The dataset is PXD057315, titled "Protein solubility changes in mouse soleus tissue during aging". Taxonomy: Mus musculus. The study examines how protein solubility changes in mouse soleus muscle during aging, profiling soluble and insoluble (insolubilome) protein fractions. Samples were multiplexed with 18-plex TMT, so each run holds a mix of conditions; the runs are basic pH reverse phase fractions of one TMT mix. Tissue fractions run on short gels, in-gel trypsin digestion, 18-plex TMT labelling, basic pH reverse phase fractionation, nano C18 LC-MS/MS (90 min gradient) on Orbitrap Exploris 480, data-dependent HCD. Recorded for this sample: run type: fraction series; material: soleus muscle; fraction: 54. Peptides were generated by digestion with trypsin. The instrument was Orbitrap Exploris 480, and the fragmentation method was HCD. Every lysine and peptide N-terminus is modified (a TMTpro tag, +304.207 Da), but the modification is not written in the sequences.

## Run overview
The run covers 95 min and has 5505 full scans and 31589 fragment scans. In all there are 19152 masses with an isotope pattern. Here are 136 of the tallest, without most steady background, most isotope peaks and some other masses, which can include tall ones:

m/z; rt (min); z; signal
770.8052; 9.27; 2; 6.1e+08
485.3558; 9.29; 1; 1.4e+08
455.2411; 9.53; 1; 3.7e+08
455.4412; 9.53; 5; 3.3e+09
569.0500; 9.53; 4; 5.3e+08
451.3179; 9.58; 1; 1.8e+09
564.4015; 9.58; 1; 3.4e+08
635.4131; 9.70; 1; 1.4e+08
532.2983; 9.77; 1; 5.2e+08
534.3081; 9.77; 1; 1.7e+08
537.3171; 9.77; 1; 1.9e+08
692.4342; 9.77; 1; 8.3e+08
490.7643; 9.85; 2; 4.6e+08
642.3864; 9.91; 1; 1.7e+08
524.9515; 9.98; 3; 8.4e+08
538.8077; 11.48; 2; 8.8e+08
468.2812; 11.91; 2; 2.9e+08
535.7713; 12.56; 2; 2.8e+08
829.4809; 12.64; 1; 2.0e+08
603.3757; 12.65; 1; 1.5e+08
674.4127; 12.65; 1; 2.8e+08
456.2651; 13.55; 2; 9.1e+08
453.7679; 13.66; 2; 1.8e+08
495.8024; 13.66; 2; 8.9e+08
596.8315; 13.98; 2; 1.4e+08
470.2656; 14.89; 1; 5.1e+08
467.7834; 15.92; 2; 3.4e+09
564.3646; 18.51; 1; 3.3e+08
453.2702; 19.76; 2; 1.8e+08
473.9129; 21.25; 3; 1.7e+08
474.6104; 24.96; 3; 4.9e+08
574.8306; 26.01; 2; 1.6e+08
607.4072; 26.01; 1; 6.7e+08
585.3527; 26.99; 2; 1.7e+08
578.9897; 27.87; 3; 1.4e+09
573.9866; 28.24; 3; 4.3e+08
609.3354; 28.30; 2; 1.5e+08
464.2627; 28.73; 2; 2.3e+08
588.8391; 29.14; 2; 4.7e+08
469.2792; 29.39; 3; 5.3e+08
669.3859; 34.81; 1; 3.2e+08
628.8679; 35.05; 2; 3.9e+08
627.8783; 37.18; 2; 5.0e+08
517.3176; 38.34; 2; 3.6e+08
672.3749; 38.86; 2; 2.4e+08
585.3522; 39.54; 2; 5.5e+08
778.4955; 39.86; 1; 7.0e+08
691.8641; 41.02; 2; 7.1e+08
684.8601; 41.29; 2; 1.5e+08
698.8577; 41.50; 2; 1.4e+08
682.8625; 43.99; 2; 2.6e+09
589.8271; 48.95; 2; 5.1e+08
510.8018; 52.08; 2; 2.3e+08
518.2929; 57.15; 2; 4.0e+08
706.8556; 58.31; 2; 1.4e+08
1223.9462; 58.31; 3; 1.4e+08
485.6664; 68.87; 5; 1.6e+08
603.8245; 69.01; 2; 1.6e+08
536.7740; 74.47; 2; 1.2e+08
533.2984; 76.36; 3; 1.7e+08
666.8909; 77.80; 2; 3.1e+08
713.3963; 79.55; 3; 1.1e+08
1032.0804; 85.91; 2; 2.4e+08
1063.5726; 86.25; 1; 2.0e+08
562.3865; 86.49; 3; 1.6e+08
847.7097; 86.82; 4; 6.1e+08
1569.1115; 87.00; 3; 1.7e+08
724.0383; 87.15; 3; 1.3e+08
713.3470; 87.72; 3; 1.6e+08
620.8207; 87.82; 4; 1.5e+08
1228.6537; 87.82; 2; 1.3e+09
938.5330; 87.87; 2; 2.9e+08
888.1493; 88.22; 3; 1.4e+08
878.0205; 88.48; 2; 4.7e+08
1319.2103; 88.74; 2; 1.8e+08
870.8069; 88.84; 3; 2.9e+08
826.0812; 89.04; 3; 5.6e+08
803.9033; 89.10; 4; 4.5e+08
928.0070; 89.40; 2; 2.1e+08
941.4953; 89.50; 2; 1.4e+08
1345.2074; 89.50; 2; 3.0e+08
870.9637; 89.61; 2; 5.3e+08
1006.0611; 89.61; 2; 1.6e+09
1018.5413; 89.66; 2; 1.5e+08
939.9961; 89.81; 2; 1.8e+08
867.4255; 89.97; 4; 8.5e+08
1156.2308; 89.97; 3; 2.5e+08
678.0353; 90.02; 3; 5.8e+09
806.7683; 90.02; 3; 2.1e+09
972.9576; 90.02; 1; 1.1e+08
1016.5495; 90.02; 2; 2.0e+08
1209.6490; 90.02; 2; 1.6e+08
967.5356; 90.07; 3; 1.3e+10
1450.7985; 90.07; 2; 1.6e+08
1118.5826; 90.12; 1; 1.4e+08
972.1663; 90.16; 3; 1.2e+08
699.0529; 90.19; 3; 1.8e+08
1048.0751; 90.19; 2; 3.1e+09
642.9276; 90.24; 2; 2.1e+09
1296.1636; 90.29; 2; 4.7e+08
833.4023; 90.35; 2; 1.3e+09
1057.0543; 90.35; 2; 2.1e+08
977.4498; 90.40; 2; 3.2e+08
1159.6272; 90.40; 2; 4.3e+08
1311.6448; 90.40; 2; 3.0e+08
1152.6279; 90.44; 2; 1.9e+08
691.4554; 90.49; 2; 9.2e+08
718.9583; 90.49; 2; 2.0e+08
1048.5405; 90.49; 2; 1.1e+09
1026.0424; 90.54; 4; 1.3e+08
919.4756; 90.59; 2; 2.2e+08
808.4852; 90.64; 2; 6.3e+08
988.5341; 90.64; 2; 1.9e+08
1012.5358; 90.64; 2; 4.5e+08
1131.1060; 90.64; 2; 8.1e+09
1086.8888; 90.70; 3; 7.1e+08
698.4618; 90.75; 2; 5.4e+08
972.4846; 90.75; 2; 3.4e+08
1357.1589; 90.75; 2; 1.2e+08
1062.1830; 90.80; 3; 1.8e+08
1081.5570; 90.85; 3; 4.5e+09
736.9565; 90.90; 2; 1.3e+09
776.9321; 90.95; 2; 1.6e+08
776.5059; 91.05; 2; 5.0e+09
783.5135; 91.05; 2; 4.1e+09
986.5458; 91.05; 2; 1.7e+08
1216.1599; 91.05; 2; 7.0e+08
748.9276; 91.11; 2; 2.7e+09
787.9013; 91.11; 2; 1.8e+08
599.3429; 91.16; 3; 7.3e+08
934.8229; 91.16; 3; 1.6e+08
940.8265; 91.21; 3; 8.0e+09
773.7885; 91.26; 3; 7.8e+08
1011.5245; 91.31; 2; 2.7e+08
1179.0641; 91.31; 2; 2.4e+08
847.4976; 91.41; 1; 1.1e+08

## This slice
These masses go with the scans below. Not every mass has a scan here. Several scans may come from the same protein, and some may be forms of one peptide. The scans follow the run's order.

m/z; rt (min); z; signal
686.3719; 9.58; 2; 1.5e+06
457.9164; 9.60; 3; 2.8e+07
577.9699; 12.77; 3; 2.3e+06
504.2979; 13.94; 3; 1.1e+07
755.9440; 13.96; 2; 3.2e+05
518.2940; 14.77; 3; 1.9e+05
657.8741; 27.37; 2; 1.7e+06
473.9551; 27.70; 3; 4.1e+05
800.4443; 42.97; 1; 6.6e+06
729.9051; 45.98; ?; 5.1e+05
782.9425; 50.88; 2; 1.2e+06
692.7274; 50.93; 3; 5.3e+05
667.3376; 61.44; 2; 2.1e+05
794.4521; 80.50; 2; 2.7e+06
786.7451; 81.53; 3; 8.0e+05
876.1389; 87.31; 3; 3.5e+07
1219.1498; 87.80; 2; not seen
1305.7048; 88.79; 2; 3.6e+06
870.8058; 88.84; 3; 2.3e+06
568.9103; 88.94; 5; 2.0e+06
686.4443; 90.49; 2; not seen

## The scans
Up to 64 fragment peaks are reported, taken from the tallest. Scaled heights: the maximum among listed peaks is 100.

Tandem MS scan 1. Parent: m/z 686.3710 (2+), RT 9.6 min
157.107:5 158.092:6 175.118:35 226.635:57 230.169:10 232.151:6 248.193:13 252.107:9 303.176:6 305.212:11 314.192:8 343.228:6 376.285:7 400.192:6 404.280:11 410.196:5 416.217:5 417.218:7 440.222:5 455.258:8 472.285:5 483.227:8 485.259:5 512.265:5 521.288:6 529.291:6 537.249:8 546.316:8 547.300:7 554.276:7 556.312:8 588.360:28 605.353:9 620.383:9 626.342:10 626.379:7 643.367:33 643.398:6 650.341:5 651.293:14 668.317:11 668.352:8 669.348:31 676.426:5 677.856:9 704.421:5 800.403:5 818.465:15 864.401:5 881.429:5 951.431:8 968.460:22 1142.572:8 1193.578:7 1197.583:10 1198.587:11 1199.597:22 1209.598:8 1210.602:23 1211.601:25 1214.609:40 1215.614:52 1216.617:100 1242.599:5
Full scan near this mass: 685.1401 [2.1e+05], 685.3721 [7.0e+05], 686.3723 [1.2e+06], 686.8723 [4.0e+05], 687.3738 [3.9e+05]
Explained peaks: y1 (175.118) | y8 (968.460) | b5 (818.465) | y5-17 (651.293) | b1 (404.280) | tag ion (305.212) | y5 (668.317) | b3 (605.353) | prec-17^2 (677.856) | y8-17 (951.431) | y4-17 (537.249) | y4 (554.276) | y3 (417.218) | a1 (376.285) | y1-17 (158.092) | y2 (303.176) | y3-17 (400.192) | y7 (881.429) | y7-17 (864.401) | b4 (704.421) | a4 (676.426) | y1-18 (157.107)
Assignment: VSNVNHNQR (0.99)
Source protein: Large ribosomal subunit protein uL2m (Mrpl2, Q9D773)

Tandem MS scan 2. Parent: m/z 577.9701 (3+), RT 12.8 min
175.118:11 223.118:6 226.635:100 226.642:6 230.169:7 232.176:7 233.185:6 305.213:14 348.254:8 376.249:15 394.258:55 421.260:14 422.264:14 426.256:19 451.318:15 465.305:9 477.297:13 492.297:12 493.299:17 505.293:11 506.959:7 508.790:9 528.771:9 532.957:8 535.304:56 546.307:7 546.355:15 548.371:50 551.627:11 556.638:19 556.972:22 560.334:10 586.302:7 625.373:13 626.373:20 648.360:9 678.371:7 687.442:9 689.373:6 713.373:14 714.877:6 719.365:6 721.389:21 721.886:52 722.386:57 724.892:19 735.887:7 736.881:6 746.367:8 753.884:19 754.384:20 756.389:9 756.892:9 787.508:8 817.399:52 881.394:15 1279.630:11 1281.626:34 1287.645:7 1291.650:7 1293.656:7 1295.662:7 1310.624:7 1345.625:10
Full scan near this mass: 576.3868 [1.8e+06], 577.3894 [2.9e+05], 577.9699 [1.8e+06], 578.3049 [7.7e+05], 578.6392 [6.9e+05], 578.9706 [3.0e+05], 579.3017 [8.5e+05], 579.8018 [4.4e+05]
Explained peaks: y4-64^2 (394.258) | b5-64 (817.399) | y2 (548.371) | prec-64^3 iso1 (556.972) | y4^2 (426.256) | prec-64^3 (556.638) | b1 (376.249) | b5 (881.394) | y1 (451.318) | tag ion (305.213) | a2 (477.297) | b2 (505.293) | y3-17 (687.442) | a1 (348.254) | y4-64 (787.508)
Assignment: AEM[Oxidation]NDM[Oxidation]RPK (0.90)
Source protein: Dystrophin (Dmd, P11531)

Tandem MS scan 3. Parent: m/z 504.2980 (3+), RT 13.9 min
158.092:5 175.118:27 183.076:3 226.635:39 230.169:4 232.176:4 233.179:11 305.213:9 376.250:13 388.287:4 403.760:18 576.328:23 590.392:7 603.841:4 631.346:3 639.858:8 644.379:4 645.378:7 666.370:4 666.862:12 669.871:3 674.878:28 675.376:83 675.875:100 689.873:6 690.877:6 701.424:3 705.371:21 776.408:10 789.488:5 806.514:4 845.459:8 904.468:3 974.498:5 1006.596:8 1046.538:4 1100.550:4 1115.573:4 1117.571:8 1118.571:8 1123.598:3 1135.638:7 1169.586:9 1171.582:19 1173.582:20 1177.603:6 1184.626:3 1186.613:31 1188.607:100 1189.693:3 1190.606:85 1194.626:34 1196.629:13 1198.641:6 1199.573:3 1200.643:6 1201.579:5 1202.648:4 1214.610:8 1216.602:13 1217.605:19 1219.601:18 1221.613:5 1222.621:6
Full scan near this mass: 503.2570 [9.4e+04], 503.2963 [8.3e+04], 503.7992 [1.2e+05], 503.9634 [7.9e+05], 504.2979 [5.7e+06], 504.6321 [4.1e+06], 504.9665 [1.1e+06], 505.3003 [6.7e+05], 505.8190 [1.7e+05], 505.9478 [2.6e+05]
Explained peaks: y1 (175.118) | b3 (576.328) | b4 (705.371) | y4^2 (403.760) | b1 (376.250) | b5 (776.408) | tag ion (305.213) | y6 (1006.596) | y2-17 (590.392) | y7 (1135.638) | y4-17 (789.488) | y1-17 (158.092) | y4 (806.514) | b6 (904.468)
Assignment: AEAEAQKR (0.99)
Source protein: LIM domain only 7 (Lmo7, A0AAQ4VMW3)

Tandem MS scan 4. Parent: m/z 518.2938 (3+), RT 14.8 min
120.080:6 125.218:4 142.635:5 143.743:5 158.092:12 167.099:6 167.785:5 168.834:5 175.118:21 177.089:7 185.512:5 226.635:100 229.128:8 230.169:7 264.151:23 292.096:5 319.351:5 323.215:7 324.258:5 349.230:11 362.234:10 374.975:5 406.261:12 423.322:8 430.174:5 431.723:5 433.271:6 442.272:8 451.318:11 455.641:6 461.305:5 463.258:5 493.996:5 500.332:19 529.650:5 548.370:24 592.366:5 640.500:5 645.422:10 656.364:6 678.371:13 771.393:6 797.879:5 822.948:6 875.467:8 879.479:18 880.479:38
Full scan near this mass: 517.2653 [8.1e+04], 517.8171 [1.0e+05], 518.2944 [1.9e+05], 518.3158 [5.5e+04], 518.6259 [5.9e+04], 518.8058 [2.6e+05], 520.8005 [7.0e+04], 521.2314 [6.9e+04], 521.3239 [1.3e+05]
Explained peaks: y5-17 (880.479) | y2 (548.370) | y1 (451.318) | y3 (645.422) | b1 (442.272) | y3^2 (323.215) | b3 (656.364) | b4 (771.393)
Assignment: HVDDHPPK (0.99)
Source protein: Tight junction protein 1 (Tjp1, P39447)

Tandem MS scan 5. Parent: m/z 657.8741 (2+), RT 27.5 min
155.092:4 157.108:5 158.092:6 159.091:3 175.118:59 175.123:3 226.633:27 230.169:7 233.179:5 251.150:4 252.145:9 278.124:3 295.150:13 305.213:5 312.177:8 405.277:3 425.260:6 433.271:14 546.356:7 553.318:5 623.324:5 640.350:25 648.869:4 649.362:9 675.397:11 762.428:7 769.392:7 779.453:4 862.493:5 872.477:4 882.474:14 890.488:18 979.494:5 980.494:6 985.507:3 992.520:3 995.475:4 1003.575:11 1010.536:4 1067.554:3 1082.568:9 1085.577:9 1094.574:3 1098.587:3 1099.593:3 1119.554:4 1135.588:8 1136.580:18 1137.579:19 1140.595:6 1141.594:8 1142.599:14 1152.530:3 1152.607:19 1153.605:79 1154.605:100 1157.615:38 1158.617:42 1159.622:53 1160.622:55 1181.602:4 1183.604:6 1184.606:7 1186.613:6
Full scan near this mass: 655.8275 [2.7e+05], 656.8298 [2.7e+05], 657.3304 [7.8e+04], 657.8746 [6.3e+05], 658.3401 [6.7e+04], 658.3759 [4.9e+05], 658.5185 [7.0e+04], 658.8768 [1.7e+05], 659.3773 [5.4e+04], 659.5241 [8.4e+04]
Explained peaks: y1 (175.118) | y5 (640.350) | b5 (890.488) | b1 (433.271) | y7 (882.474) | y2-17 (295.150) | b3 (675.397) | b6 (1003.575) | prec-17^2 (649.362) | y2 (312.177) | b2 (546.356) | y6 (769.392) | b4 (762.428) | y1-17 (158.092) | y3 (425.260) | y5-17 (623.324) | tag ion (305.213) | a5 (862.493) | y4 (553.318) | y1-18 (157.108) | b5-18 (872.477) | prec-18^2 (648.869) | a1 (405.277)
Assignment: QLESQLHR (0.99)
Source protein: Dystrophin (Dmd, P11531)

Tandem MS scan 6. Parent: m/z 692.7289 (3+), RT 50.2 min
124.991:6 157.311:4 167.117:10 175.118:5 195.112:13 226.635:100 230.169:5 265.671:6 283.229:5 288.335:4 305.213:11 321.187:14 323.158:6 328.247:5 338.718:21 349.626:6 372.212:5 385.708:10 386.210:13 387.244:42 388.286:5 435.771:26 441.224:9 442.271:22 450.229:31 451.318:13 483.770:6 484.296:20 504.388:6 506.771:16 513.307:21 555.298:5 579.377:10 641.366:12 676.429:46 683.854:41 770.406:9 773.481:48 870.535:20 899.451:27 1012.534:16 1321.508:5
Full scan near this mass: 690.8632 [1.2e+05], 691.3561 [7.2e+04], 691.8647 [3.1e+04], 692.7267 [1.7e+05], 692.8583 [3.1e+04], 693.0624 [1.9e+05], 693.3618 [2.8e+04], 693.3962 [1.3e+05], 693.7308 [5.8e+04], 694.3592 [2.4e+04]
Explained peaks: y4 (773.481) | y3 (676.429) | y4^2 (387.244) | b5^2 (450.229) | b5 (899.451) | y5^2 (435.771) | b1 (442.271) | b2 (513.307) | y3^2 (338.718) | y5 (870.535) | y6^2 (484.296) | b6 (1012.534) | b6^2 (506.771) | b3^2 (321.187) | y1 (451.318) | internal PP (195.112) | b3 (641.366) | tag ion (305.213) | internal PP-28 (167.117) | y2 (579.377) | b4^2 (385.708) | b5-18^2 (441.224) | b4 (770.406) | b7^2 (555.298)
Assignment: HAQEELPPPPPQK (0.99)
Source protein: Dystrophin (Dmd, P11531)

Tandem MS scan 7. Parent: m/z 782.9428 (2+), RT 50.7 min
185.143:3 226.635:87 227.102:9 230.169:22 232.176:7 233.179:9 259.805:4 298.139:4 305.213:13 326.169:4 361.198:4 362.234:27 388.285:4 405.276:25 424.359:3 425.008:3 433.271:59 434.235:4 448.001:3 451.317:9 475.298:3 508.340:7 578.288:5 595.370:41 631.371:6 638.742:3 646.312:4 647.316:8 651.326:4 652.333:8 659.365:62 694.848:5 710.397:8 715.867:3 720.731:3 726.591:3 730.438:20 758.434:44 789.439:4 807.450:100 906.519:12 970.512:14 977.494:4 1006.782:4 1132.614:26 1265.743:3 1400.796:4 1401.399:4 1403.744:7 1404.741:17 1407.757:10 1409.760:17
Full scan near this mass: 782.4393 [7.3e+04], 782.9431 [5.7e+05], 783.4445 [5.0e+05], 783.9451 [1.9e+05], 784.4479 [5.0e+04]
Explained peaks: y5 (807.450) | b4 (659.365) | b2 (433.271) | b5 (758.434) | y3 (595.370) | b1 (362.234) | y8 (1132.614) | a2 (405.276) | a5 (730.438) | b7 (970.512) | tag ion (305.213) | y6 (906.519) | internal PE (227.102) | y1 (451.317) | y4 (710.397) | y2 (508.340) | a4 (631.371) | y5-18 (789.439) | internal PEV (326.169) | internal APE (298.139)
Assignment: GAPEVPDSGK (0.99)
Source protein: Triadin (Trdn, E9Q9K5)

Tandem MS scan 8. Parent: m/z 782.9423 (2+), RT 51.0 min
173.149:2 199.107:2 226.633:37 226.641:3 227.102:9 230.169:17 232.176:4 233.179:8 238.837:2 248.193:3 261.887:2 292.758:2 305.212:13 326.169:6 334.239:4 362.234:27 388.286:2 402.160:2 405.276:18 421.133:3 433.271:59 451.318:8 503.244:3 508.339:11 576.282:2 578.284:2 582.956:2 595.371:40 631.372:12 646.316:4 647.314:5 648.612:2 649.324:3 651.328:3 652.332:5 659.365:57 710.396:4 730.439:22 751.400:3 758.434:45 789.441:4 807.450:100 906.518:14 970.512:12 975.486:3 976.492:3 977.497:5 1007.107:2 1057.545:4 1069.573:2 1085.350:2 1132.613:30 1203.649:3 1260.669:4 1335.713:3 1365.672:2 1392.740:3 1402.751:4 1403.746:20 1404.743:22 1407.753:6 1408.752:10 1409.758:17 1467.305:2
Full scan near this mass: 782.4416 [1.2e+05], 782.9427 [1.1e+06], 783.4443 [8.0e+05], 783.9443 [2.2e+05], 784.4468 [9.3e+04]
The same precursor as scan 7 and at about the same time. Recurring here: that scan's b7, y1, y2, y3, y4, y5, y6 and y8.
Explained peaks: y5 (807.450) | b2 (433.271) | b4 (659.365) | b5 (758.434) | y3 (595.371) | y8 (1132.613) | b1 (362.234) | a5 (730.439) | a2 (405.276) | y6 (906.518) | tag ion (305.212) | b7 (970.512) | a4 (631.372) | y2 (508.339) | internal PE (227.102) | y1 (451.318) | internal PEV (326.169) | a1 (334.239) | y5-18 (789.441) | y4 (710.396) | b8 (1057.545) | y9 (1203.649) | internal PE-28 (199.107)
Assignment: GAPEVPDSGK (0.99)
Source protein: Triadin (Trdn, E9Q9K5)

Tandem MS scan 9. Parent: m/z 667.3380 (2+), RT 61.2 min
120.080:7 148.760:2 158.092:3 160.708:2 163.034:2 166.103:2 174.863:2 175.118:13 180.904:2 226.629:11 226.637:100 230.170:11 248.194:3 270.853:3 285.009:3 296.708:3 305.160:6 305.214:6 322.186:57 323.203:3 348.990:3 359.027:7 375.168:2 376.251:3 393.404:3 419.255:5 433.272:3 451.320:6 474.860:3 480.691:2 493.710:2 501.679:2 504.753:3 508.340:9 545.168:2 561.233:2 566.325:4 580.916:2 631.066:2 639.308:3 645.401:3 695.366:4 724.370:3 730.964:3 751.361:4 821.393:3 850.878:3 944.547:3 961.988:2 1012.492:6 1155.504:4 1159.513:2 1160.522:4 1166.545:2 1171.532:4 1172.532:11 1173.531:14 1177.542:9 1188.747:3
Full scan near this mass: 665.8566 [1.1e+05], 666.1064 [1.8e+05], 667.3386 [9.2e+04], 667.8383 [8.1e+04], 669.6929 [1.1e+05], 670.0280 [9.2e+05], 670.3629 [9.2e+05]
Explained peaks: y2 (322.186) | y1 (175.118) | imm(F) (120.080) | b6 (1012.492) | y2-17 (305.160) | tag ion (305.214) | b1 (419.255) | b3 (695.366) | b2 (566.325) | y5 (639.308) | y1-17 (158.092)
Assignment: NFETTDFR (0.95)
Source protein: LIM domain only 7 (Lmo7, A0AAQ4VMW3)

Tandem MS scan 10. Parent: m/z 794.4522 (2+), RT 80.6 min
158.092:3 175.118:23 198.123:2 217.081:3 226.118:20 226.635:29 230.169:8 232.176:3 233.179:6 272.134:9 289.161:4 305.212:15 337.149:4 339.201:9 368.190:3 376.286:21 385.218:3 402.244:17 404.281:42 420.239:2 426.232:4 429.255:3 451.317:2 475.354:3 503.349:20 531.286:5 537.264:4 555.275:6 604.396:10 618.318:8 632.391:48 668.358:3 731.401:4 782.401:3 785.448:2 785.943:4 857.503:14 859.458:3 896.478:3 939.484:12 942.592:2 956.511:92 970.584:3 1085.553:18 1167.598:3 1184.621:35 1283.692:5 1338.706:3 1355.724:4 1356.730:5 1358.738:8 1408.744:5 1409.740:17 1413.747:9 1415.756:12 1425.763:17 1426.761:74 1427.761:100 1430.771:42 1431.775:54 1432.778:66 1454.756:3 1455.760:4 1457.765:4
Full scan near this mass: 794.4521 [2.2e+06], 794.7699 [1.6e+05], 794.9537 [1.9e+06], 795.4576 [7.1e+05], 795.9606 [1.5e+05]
Explained peaks: y8 (956.511) | b3 (632.391) | b1 (404.281) | y10 (1184.621) | y1 (175.118) | a1 (376.286) | b2 (503.349) | internal PQ (226.118) | y9 (1085.553) | y3 (402.244) | tag ion (305.212) | b5 (857.503) | y8-17 (939.484) | a3 (604.396) | y2-17 (272.134) | internal PQI (339.201) | y5 (618.318) | internal PQISE (555.275) | y4 (531.286) | y6 (731.401) | y2 (289.161) | prec-17^2 (785.943) | internal PQIS (426.232) | y3-17 (385.218) | y1-17 (158.092) | y10-17 (1167.598) | y7 (859.458) | internal PQISEL (668.358) | internal SE (217.081) | b6 (970.584) | a2 (475.354) | a6 (942.592) | internal PQ-28 (198.123) | prec-18^2 (785.448)
Assignment: VVEPQISELNR (0.99)
Source protein: Dystrophin (Dmd, P11531)

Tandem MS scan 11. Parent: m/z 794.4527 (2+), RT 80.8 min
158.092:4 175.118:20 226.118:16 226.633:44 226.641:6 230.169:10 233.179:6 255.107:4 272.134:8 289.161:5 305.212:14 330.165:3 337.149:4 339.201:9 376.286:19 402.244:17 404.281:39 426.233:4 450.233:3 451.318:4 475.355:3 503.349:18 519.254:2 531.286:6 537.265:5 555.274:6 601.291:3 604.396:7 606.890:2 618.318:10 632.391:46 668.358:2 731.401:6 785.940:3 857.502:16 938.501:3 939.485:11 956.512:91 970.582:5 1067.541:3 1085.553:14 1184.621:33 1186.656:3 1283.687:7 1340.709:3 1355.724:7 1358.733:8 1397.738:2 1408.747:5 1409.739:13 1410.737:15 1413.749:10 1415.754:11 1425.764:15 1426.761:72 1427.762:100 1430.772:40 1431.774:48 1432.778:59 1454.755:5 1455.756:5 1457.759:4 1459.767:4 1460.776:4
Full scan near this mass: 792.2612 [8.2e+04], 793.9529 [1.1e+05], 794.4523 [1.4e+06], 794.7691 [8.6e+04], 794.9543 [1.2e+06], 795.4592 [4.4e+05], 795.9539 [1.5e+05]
The same precursor as scan 10 and at about the same time. Shared peaks include that scan's y2, y3, y4, y5, y6, y8, y9 and y10.
Explained peaks: y8 (956.512) | b3 (632.391) | b1 (404.281) | y10 (1184.621) | y1 (175.118) | a1 (376.286) | b2 (503.349) | y3 (402.244) | b5 (857.502) | internal PQ (226.118) | tag ion (305.212) | y9 (1085.553) | y8-17 (939.485) | y5 (618.318) | internal PQI (339.201) | y2-17 (272.134) | a3 (604.396) | y6 (731.401) | y4 (531.286) | internal PQISE (555.274) | y2 (289.161) | b6 (970.582) | y1-17 (158.092) | internal PQIS (426.233) | b8 (1186.656) | prec-17^2 (785.940) | y9-18 (1067.541) | internal ISE (330.165) | a2 (475.355) | y5-17 (601.291) | y8-18 (938.501) | internal PQISEL (668.358)
Assignment: VVEPQISELNR (0.99)
Source protein: Dystrophin (Dmd, P11531)

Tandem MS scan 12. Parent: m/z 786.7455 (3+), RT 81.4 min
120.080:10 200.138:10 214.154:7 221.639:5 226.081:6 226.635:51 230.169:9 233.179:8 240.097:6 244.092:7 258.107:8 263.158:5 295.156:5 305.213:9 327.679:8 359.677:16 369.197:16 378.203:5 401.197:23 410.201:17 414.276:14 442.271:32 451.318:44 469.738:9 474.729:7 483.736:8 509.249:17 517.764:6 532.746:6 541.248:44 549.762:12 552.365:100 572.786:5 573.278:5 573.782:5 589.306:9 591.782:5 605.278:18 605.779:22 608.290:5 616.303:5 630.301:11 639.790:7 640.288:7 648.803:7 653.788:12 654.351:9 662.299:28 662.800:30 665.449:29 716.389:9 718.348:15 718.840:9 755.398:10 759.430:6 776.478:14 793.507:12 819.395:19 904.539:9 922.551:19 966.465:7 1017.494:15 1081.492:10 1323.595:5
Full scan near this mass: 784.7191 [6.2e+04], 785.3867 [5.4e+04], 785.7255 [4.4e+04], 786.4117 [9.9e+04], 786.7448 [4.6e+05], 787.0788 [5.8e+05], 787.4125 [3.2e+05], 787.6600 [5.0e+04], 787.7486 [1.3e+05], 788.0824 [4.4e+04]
Explained peaks: y2 (552.365) | b6^2 (541.248) | y1 (451.318) | b1 (442.271) | b8^2 iso1 (662.800) | y3 (665.449) | b8^2 (662.299) | b4-18^2 (401.197) | b7^2 iso1 (605.779) | y5 (922.551) | b4 (819.395) | b7^2 (605.278) | b4^2 (410.201) | b3^2 (359.677) | b6-64 (1017.494) | b3 (718.348) | y4-17 (776.478) | a1 (414.276) | b8-17^2 (653.788) | y4 (793.507) | b6 (1081.492) | b4-64 (755.398) | imm(F) (120.080) | tag ion (305.213) | b3-64 (654.351) | b2 (589.306) | y5-18 (904.539) | b9^2 (718.840) | b5^2 (483.736) | internal EQ (258.107) | b5 (966.465) | b5-18^2 (474.729) | internal DQ (244.092) | internal EQ-18 (240.097) | b2^2 (295.156) | b8 (1323.595) | b1^2 (221.639)
Assignment: HM[Oxidation]ETFDQNIEQITK (0.99)
Source protein: Dystrophin (Dmd, P11531)

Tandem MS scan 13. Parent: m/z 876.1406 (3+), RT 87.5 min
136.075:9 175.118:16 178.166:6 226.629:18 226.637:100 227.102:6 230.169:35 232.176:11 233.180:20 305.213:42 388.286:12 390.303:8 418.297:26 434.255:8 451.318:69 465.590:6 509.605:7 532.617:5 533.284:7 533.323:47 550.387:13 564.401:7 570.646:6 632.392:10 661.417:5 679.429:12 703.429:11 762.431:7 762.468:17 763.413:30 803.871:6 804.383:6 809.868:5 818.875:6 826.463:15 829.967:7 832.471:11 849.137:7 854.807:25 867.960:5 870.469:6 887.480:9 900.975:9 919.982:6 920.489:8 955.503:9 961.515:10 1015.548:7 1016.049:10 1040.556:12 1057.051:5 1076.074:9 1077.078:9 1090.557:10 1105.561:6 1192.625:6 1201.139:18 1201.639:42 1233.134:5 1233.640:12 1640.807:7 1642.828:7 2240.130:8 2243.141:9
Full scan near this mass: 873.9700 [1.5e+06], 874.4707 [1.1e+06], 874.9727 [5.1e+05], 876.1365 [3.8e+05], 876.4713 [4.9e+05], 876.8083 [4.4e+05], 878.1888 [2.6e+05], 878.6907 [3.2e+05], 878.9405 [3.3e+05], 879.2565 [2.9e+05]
Explained peaks: y1 (451.318) | b2 (533.323) | tag ion (305.213) | b1 (418.297) | prec-64^3 (854.807) | y4-64 (762.468) | y4 (826.463) | y2 (550.387) | y3 (679.429) | y6-64 (1040.556) | b4 (703.429) | b5 (832.471) | b7 (1090.557) | b6 (961.515) | b3 (632.392) | imm(Y) (136.075) | b10^2 (900.975) | a1 (390.303) | prec-17^3 (870.469) | y3-18 (661.417)
Assignment: IDVAEEEKYDM[Oxidation]EVK (0.99)
Source protein: Troponin I, fast skeletal muscle (Tnni2, P13412)

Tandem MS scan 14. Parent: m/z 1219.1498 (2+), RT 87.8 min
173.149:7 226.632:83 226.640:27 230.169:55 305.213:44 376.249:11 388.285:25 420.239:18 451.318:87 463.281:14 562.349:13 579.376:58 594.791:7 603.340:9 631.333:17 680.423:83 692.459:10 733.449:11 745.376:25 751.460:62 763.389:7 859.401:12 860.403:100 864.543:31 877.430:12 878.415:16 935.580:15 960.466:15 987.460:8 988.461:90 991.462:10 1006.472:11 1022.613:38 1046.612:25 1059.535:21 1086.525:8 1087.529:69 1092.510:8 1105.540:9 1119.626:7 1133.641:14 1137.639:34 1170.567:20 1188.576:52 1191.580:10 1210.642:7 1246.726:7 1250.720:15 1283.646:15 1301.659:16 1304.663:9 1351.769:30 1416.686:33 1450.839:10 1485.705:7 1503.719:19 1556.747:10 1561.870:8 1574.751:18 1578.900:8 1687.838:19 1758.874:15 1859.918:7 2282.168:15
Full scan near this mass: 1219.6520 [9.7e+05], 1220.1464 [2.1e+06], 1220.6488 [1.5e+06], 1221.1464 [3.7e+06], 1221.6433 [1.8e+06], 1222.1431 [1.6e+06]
Explained peaks: y1 (451.318) | y2 (579.376) | tag ion (305.213) | y6 (1046.612) | b2 (463.281) | y7 (1133.641) | y2-17 (562.349) | b6-17 (859.401) | b1 (376.249) | b7 (991.462) | y3 (692.459) | b9 (1191.580) | b10 (1304.663) | y11 (1561.870) | b8 (1092.510) | y8 (1246.726) | prec-17^2 (1210.642)
Assignment: ASPNSDDTVLSPQELQK (0.99)
Source protein: Armadillo repeat-containing X-linked protein 3 (Armcx3, Q8BHS6)

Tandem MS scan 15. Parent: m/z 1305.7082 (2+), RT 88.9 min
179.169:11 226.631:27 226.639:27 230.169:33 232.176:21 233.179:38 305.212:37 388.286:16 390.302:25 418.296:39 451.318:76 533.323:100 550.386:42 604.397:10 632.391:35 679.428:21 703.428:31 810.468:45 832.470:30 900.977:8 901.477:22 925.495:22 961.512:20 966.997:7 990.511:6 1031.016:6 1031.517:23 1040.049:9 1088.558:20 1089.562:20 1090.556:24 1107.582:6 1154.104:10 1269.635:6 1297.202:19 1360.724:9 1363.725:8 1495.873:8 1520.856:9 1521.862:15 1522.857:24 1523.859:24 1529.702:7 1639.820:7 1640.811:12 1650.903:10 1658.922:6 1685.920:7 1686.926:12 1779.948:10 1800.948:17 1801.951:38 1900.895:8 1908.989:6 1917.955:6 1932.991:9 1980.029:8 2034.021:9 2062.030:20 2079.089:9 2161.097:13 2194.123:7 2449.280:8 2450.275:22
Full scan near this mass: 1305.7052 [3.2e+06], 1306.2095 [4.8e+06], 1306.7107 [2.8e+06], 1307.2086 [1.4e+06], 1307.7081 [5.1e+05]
Compared with scan 13, the neutral mass is about 16.00 Da lighter. Shared peaks include scan 13's b4, b5, b6, b7, b10^2, y1, y2 and y3. Moved by the same mass: scan 13's y4 to 810.468.
Explained peaks: b2 (533.323) | y1 (451.318) | y4 (810.468) | y2 (550.386) | b1 (418.296) | tag ion (305.212) | b3 (632.391) | b4 (703.428) | b5 (832.470) | a1 (390.302) | b7 (1090.556) | b8 iso1 (1523.859) | b8 (1522.857) | y5 (925.495) | y3 (679.428) | b6 (961.512) | y6 iso1 (1089.562) | y6 (1088.558) | prec-17^2 (1297.202) | b10 (1800.948) | y7 iso1 (1521.862) | b9 iso1 (1686.926) | a3 (604.397) | y7 (1520.856) | b10^2 (900.977) | b9 (1685.920) | b12^2 (1031.016)
Assignment: IDVAEEEKYDMEVK (0.99)
Source protein: Troponin I, fast skeletal muscle (Tnni2, P13412)

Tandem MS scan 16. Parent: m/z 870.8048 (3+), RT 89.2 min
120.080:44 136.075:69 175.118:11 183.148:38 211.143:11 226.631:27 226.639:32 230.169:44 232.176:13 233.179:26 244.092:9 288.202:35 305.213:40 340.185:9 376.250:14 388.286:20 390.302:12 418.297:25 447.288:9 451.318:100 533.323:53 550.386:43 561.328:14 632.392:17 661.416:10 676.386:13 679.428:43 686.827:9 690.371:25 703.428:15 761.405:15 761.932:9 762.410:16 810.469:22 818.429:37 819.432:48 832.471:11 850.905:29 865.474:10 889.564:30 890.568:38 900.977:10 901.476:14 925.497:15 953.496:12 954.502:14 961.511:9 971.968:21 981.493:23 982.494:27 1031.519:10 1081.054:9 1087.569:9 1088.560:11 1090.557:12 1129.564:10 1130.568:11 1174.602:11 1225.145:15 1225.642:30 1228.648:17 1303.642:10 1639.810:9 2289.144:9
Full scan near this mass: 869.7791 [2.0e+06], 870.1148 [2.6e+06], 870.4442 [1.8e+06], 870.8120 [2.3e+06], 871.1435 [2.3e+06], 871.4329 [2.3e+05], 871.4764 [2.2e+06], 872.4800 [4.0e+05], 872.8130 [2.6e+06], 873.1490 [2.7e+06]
The same neutral mass as scan 15, in a different charge state and at about the same time. The peaks in common include that scan's b7, b10^2, y1, y2, y3, y4, y5 and y6.
Explained peaks: y1 (451.318) | imm(Y) (136.075) | b2 (533.323) | y2 (550.386) | y3 (679.428) | tag ion (305.213) | b1 (418.297) | y11-17^2 (981.493) | y4 (810.469) | b3 (632.392) | b4 (703.428) | y5 (925.497) | b10^2 iso1 (901.476) | y10^2 (954.502) | b7 (1090.557) | a1 (390.302) | b5 (832.471) | y6 (1088.560) | b10^2 (900.977) | y3-18 (661.416) | b6 (961.511) | b8^2 (761.932)
Assignment: IDVAEEEKYDMEVK (0.99)
Source protein: Troponin I, fast skeletal muscle (Tnni2, P13412)

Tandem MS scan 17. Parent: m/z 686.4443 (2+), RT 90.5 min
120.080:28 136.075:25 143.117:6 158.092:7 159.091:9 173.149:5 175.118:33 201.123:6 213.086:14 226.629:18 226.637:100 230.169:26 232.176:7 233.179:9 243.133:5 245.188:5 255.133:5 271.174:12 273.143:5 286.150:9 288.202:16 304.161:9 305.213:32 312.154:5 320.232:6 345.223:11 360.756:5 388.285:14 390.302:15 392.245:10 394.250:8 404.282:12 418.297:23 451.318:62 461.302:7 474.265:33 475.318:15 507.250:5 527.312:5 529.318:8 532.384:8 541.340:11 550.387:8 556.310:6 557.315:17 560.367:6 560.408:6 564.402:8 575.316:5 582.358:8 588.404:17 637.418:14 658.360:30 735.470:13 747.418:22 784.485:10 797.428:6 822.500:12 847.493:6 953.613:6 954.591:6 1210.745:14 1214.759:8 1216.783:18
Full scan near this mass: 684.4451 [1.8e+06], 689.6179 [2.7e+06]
Explained peaks: y1 (451.318) | tag ion (305.213) | imm(F) (120.080) | b1 (418.297) | b3 (588.404) | b2 (475.318) | a1 (390.302) | y3 (637.418) | b4 (735.470) | b5 (822.500) | y4 (784.485) | y2 (550.387) | y6 (954.591) | a3 (560.408)
Assignment: LGIFSVK (0.99)
Source protein: Muscular LMNA-interacting protein (Mlip, V9GXW5)

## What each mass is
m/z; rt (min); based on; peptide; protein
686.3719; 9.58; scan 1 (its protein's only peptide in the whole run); VSNVNHNQR; Mrpl2 (rests on one peptide)
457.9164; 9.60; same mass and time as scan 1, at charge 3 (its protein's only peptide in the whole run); VSNVNHNQR; Mrpl2 (rests on one peptide)
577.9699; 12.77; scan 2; AEM[Oxidation]NDM[Oxidation]RPK; Dmd
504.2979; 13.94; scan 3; AEAEAQKR; Lmo7
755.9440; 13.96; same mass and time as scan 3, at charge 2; AEAEAQKR; Lmo7
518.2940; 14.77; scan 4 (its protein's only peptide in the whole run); HVDDHPPK; Tjp1 (rests on one peptide)
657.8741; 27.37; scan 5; QLESQLHR; Dmd
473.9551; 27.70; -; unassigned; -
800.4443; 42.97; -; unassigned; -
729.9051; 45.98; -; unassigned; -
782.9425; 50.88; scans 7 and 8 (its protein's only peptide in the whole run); GAPEVPDSGK; Trdn (rests on one peptide)
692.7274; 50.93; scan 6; HAQEELPPPPPQK; Dmd
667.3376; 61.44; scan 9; NFETTDFR; Lmo7
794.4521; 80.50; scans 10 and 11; VVEPQISELNR; Dmd
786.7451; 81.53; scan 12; HM[Oxidation]ETFDQNIEQITK; Dmd
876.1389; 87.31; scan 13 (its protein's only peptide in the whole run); IDVAEEEKYDM[Oxidation]EVK; Tnni2 (rests on one peptide)
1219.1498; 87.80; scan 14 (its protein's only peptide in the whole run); ASPNSDDTVLSPQELQK; Armcx3 (rests on one peptide)
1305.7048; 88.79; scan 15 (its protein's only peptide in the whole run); IDVAEEEKYDMEVK; Tnni2 (rests on one peptide)
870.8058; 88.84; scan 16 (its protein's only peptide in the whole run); IDVAEEEKYDMEVK; Tnni2 (rests on one peptide)
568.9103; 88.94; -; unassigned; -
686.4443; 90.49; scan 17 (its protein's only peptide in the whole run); LGIFSVK; Mlip (rests on one peptide)

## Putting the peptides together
- Scans 2, 5, 6, 10, 11 and 12: 5 peptides of Dystrophin (Dmd, P11531). These scans cover residues 700-712, 1682-1695, 1724-1732, 1754-1764 and 3578-3585 of its 3678 residues.
- Scans 3 and 9: 2 peptides of LIM domain only 7 (Lmo7, A0AAQ4VMW3). These scans cover residues 29-36 and 1403-1410 of its 1713 residues.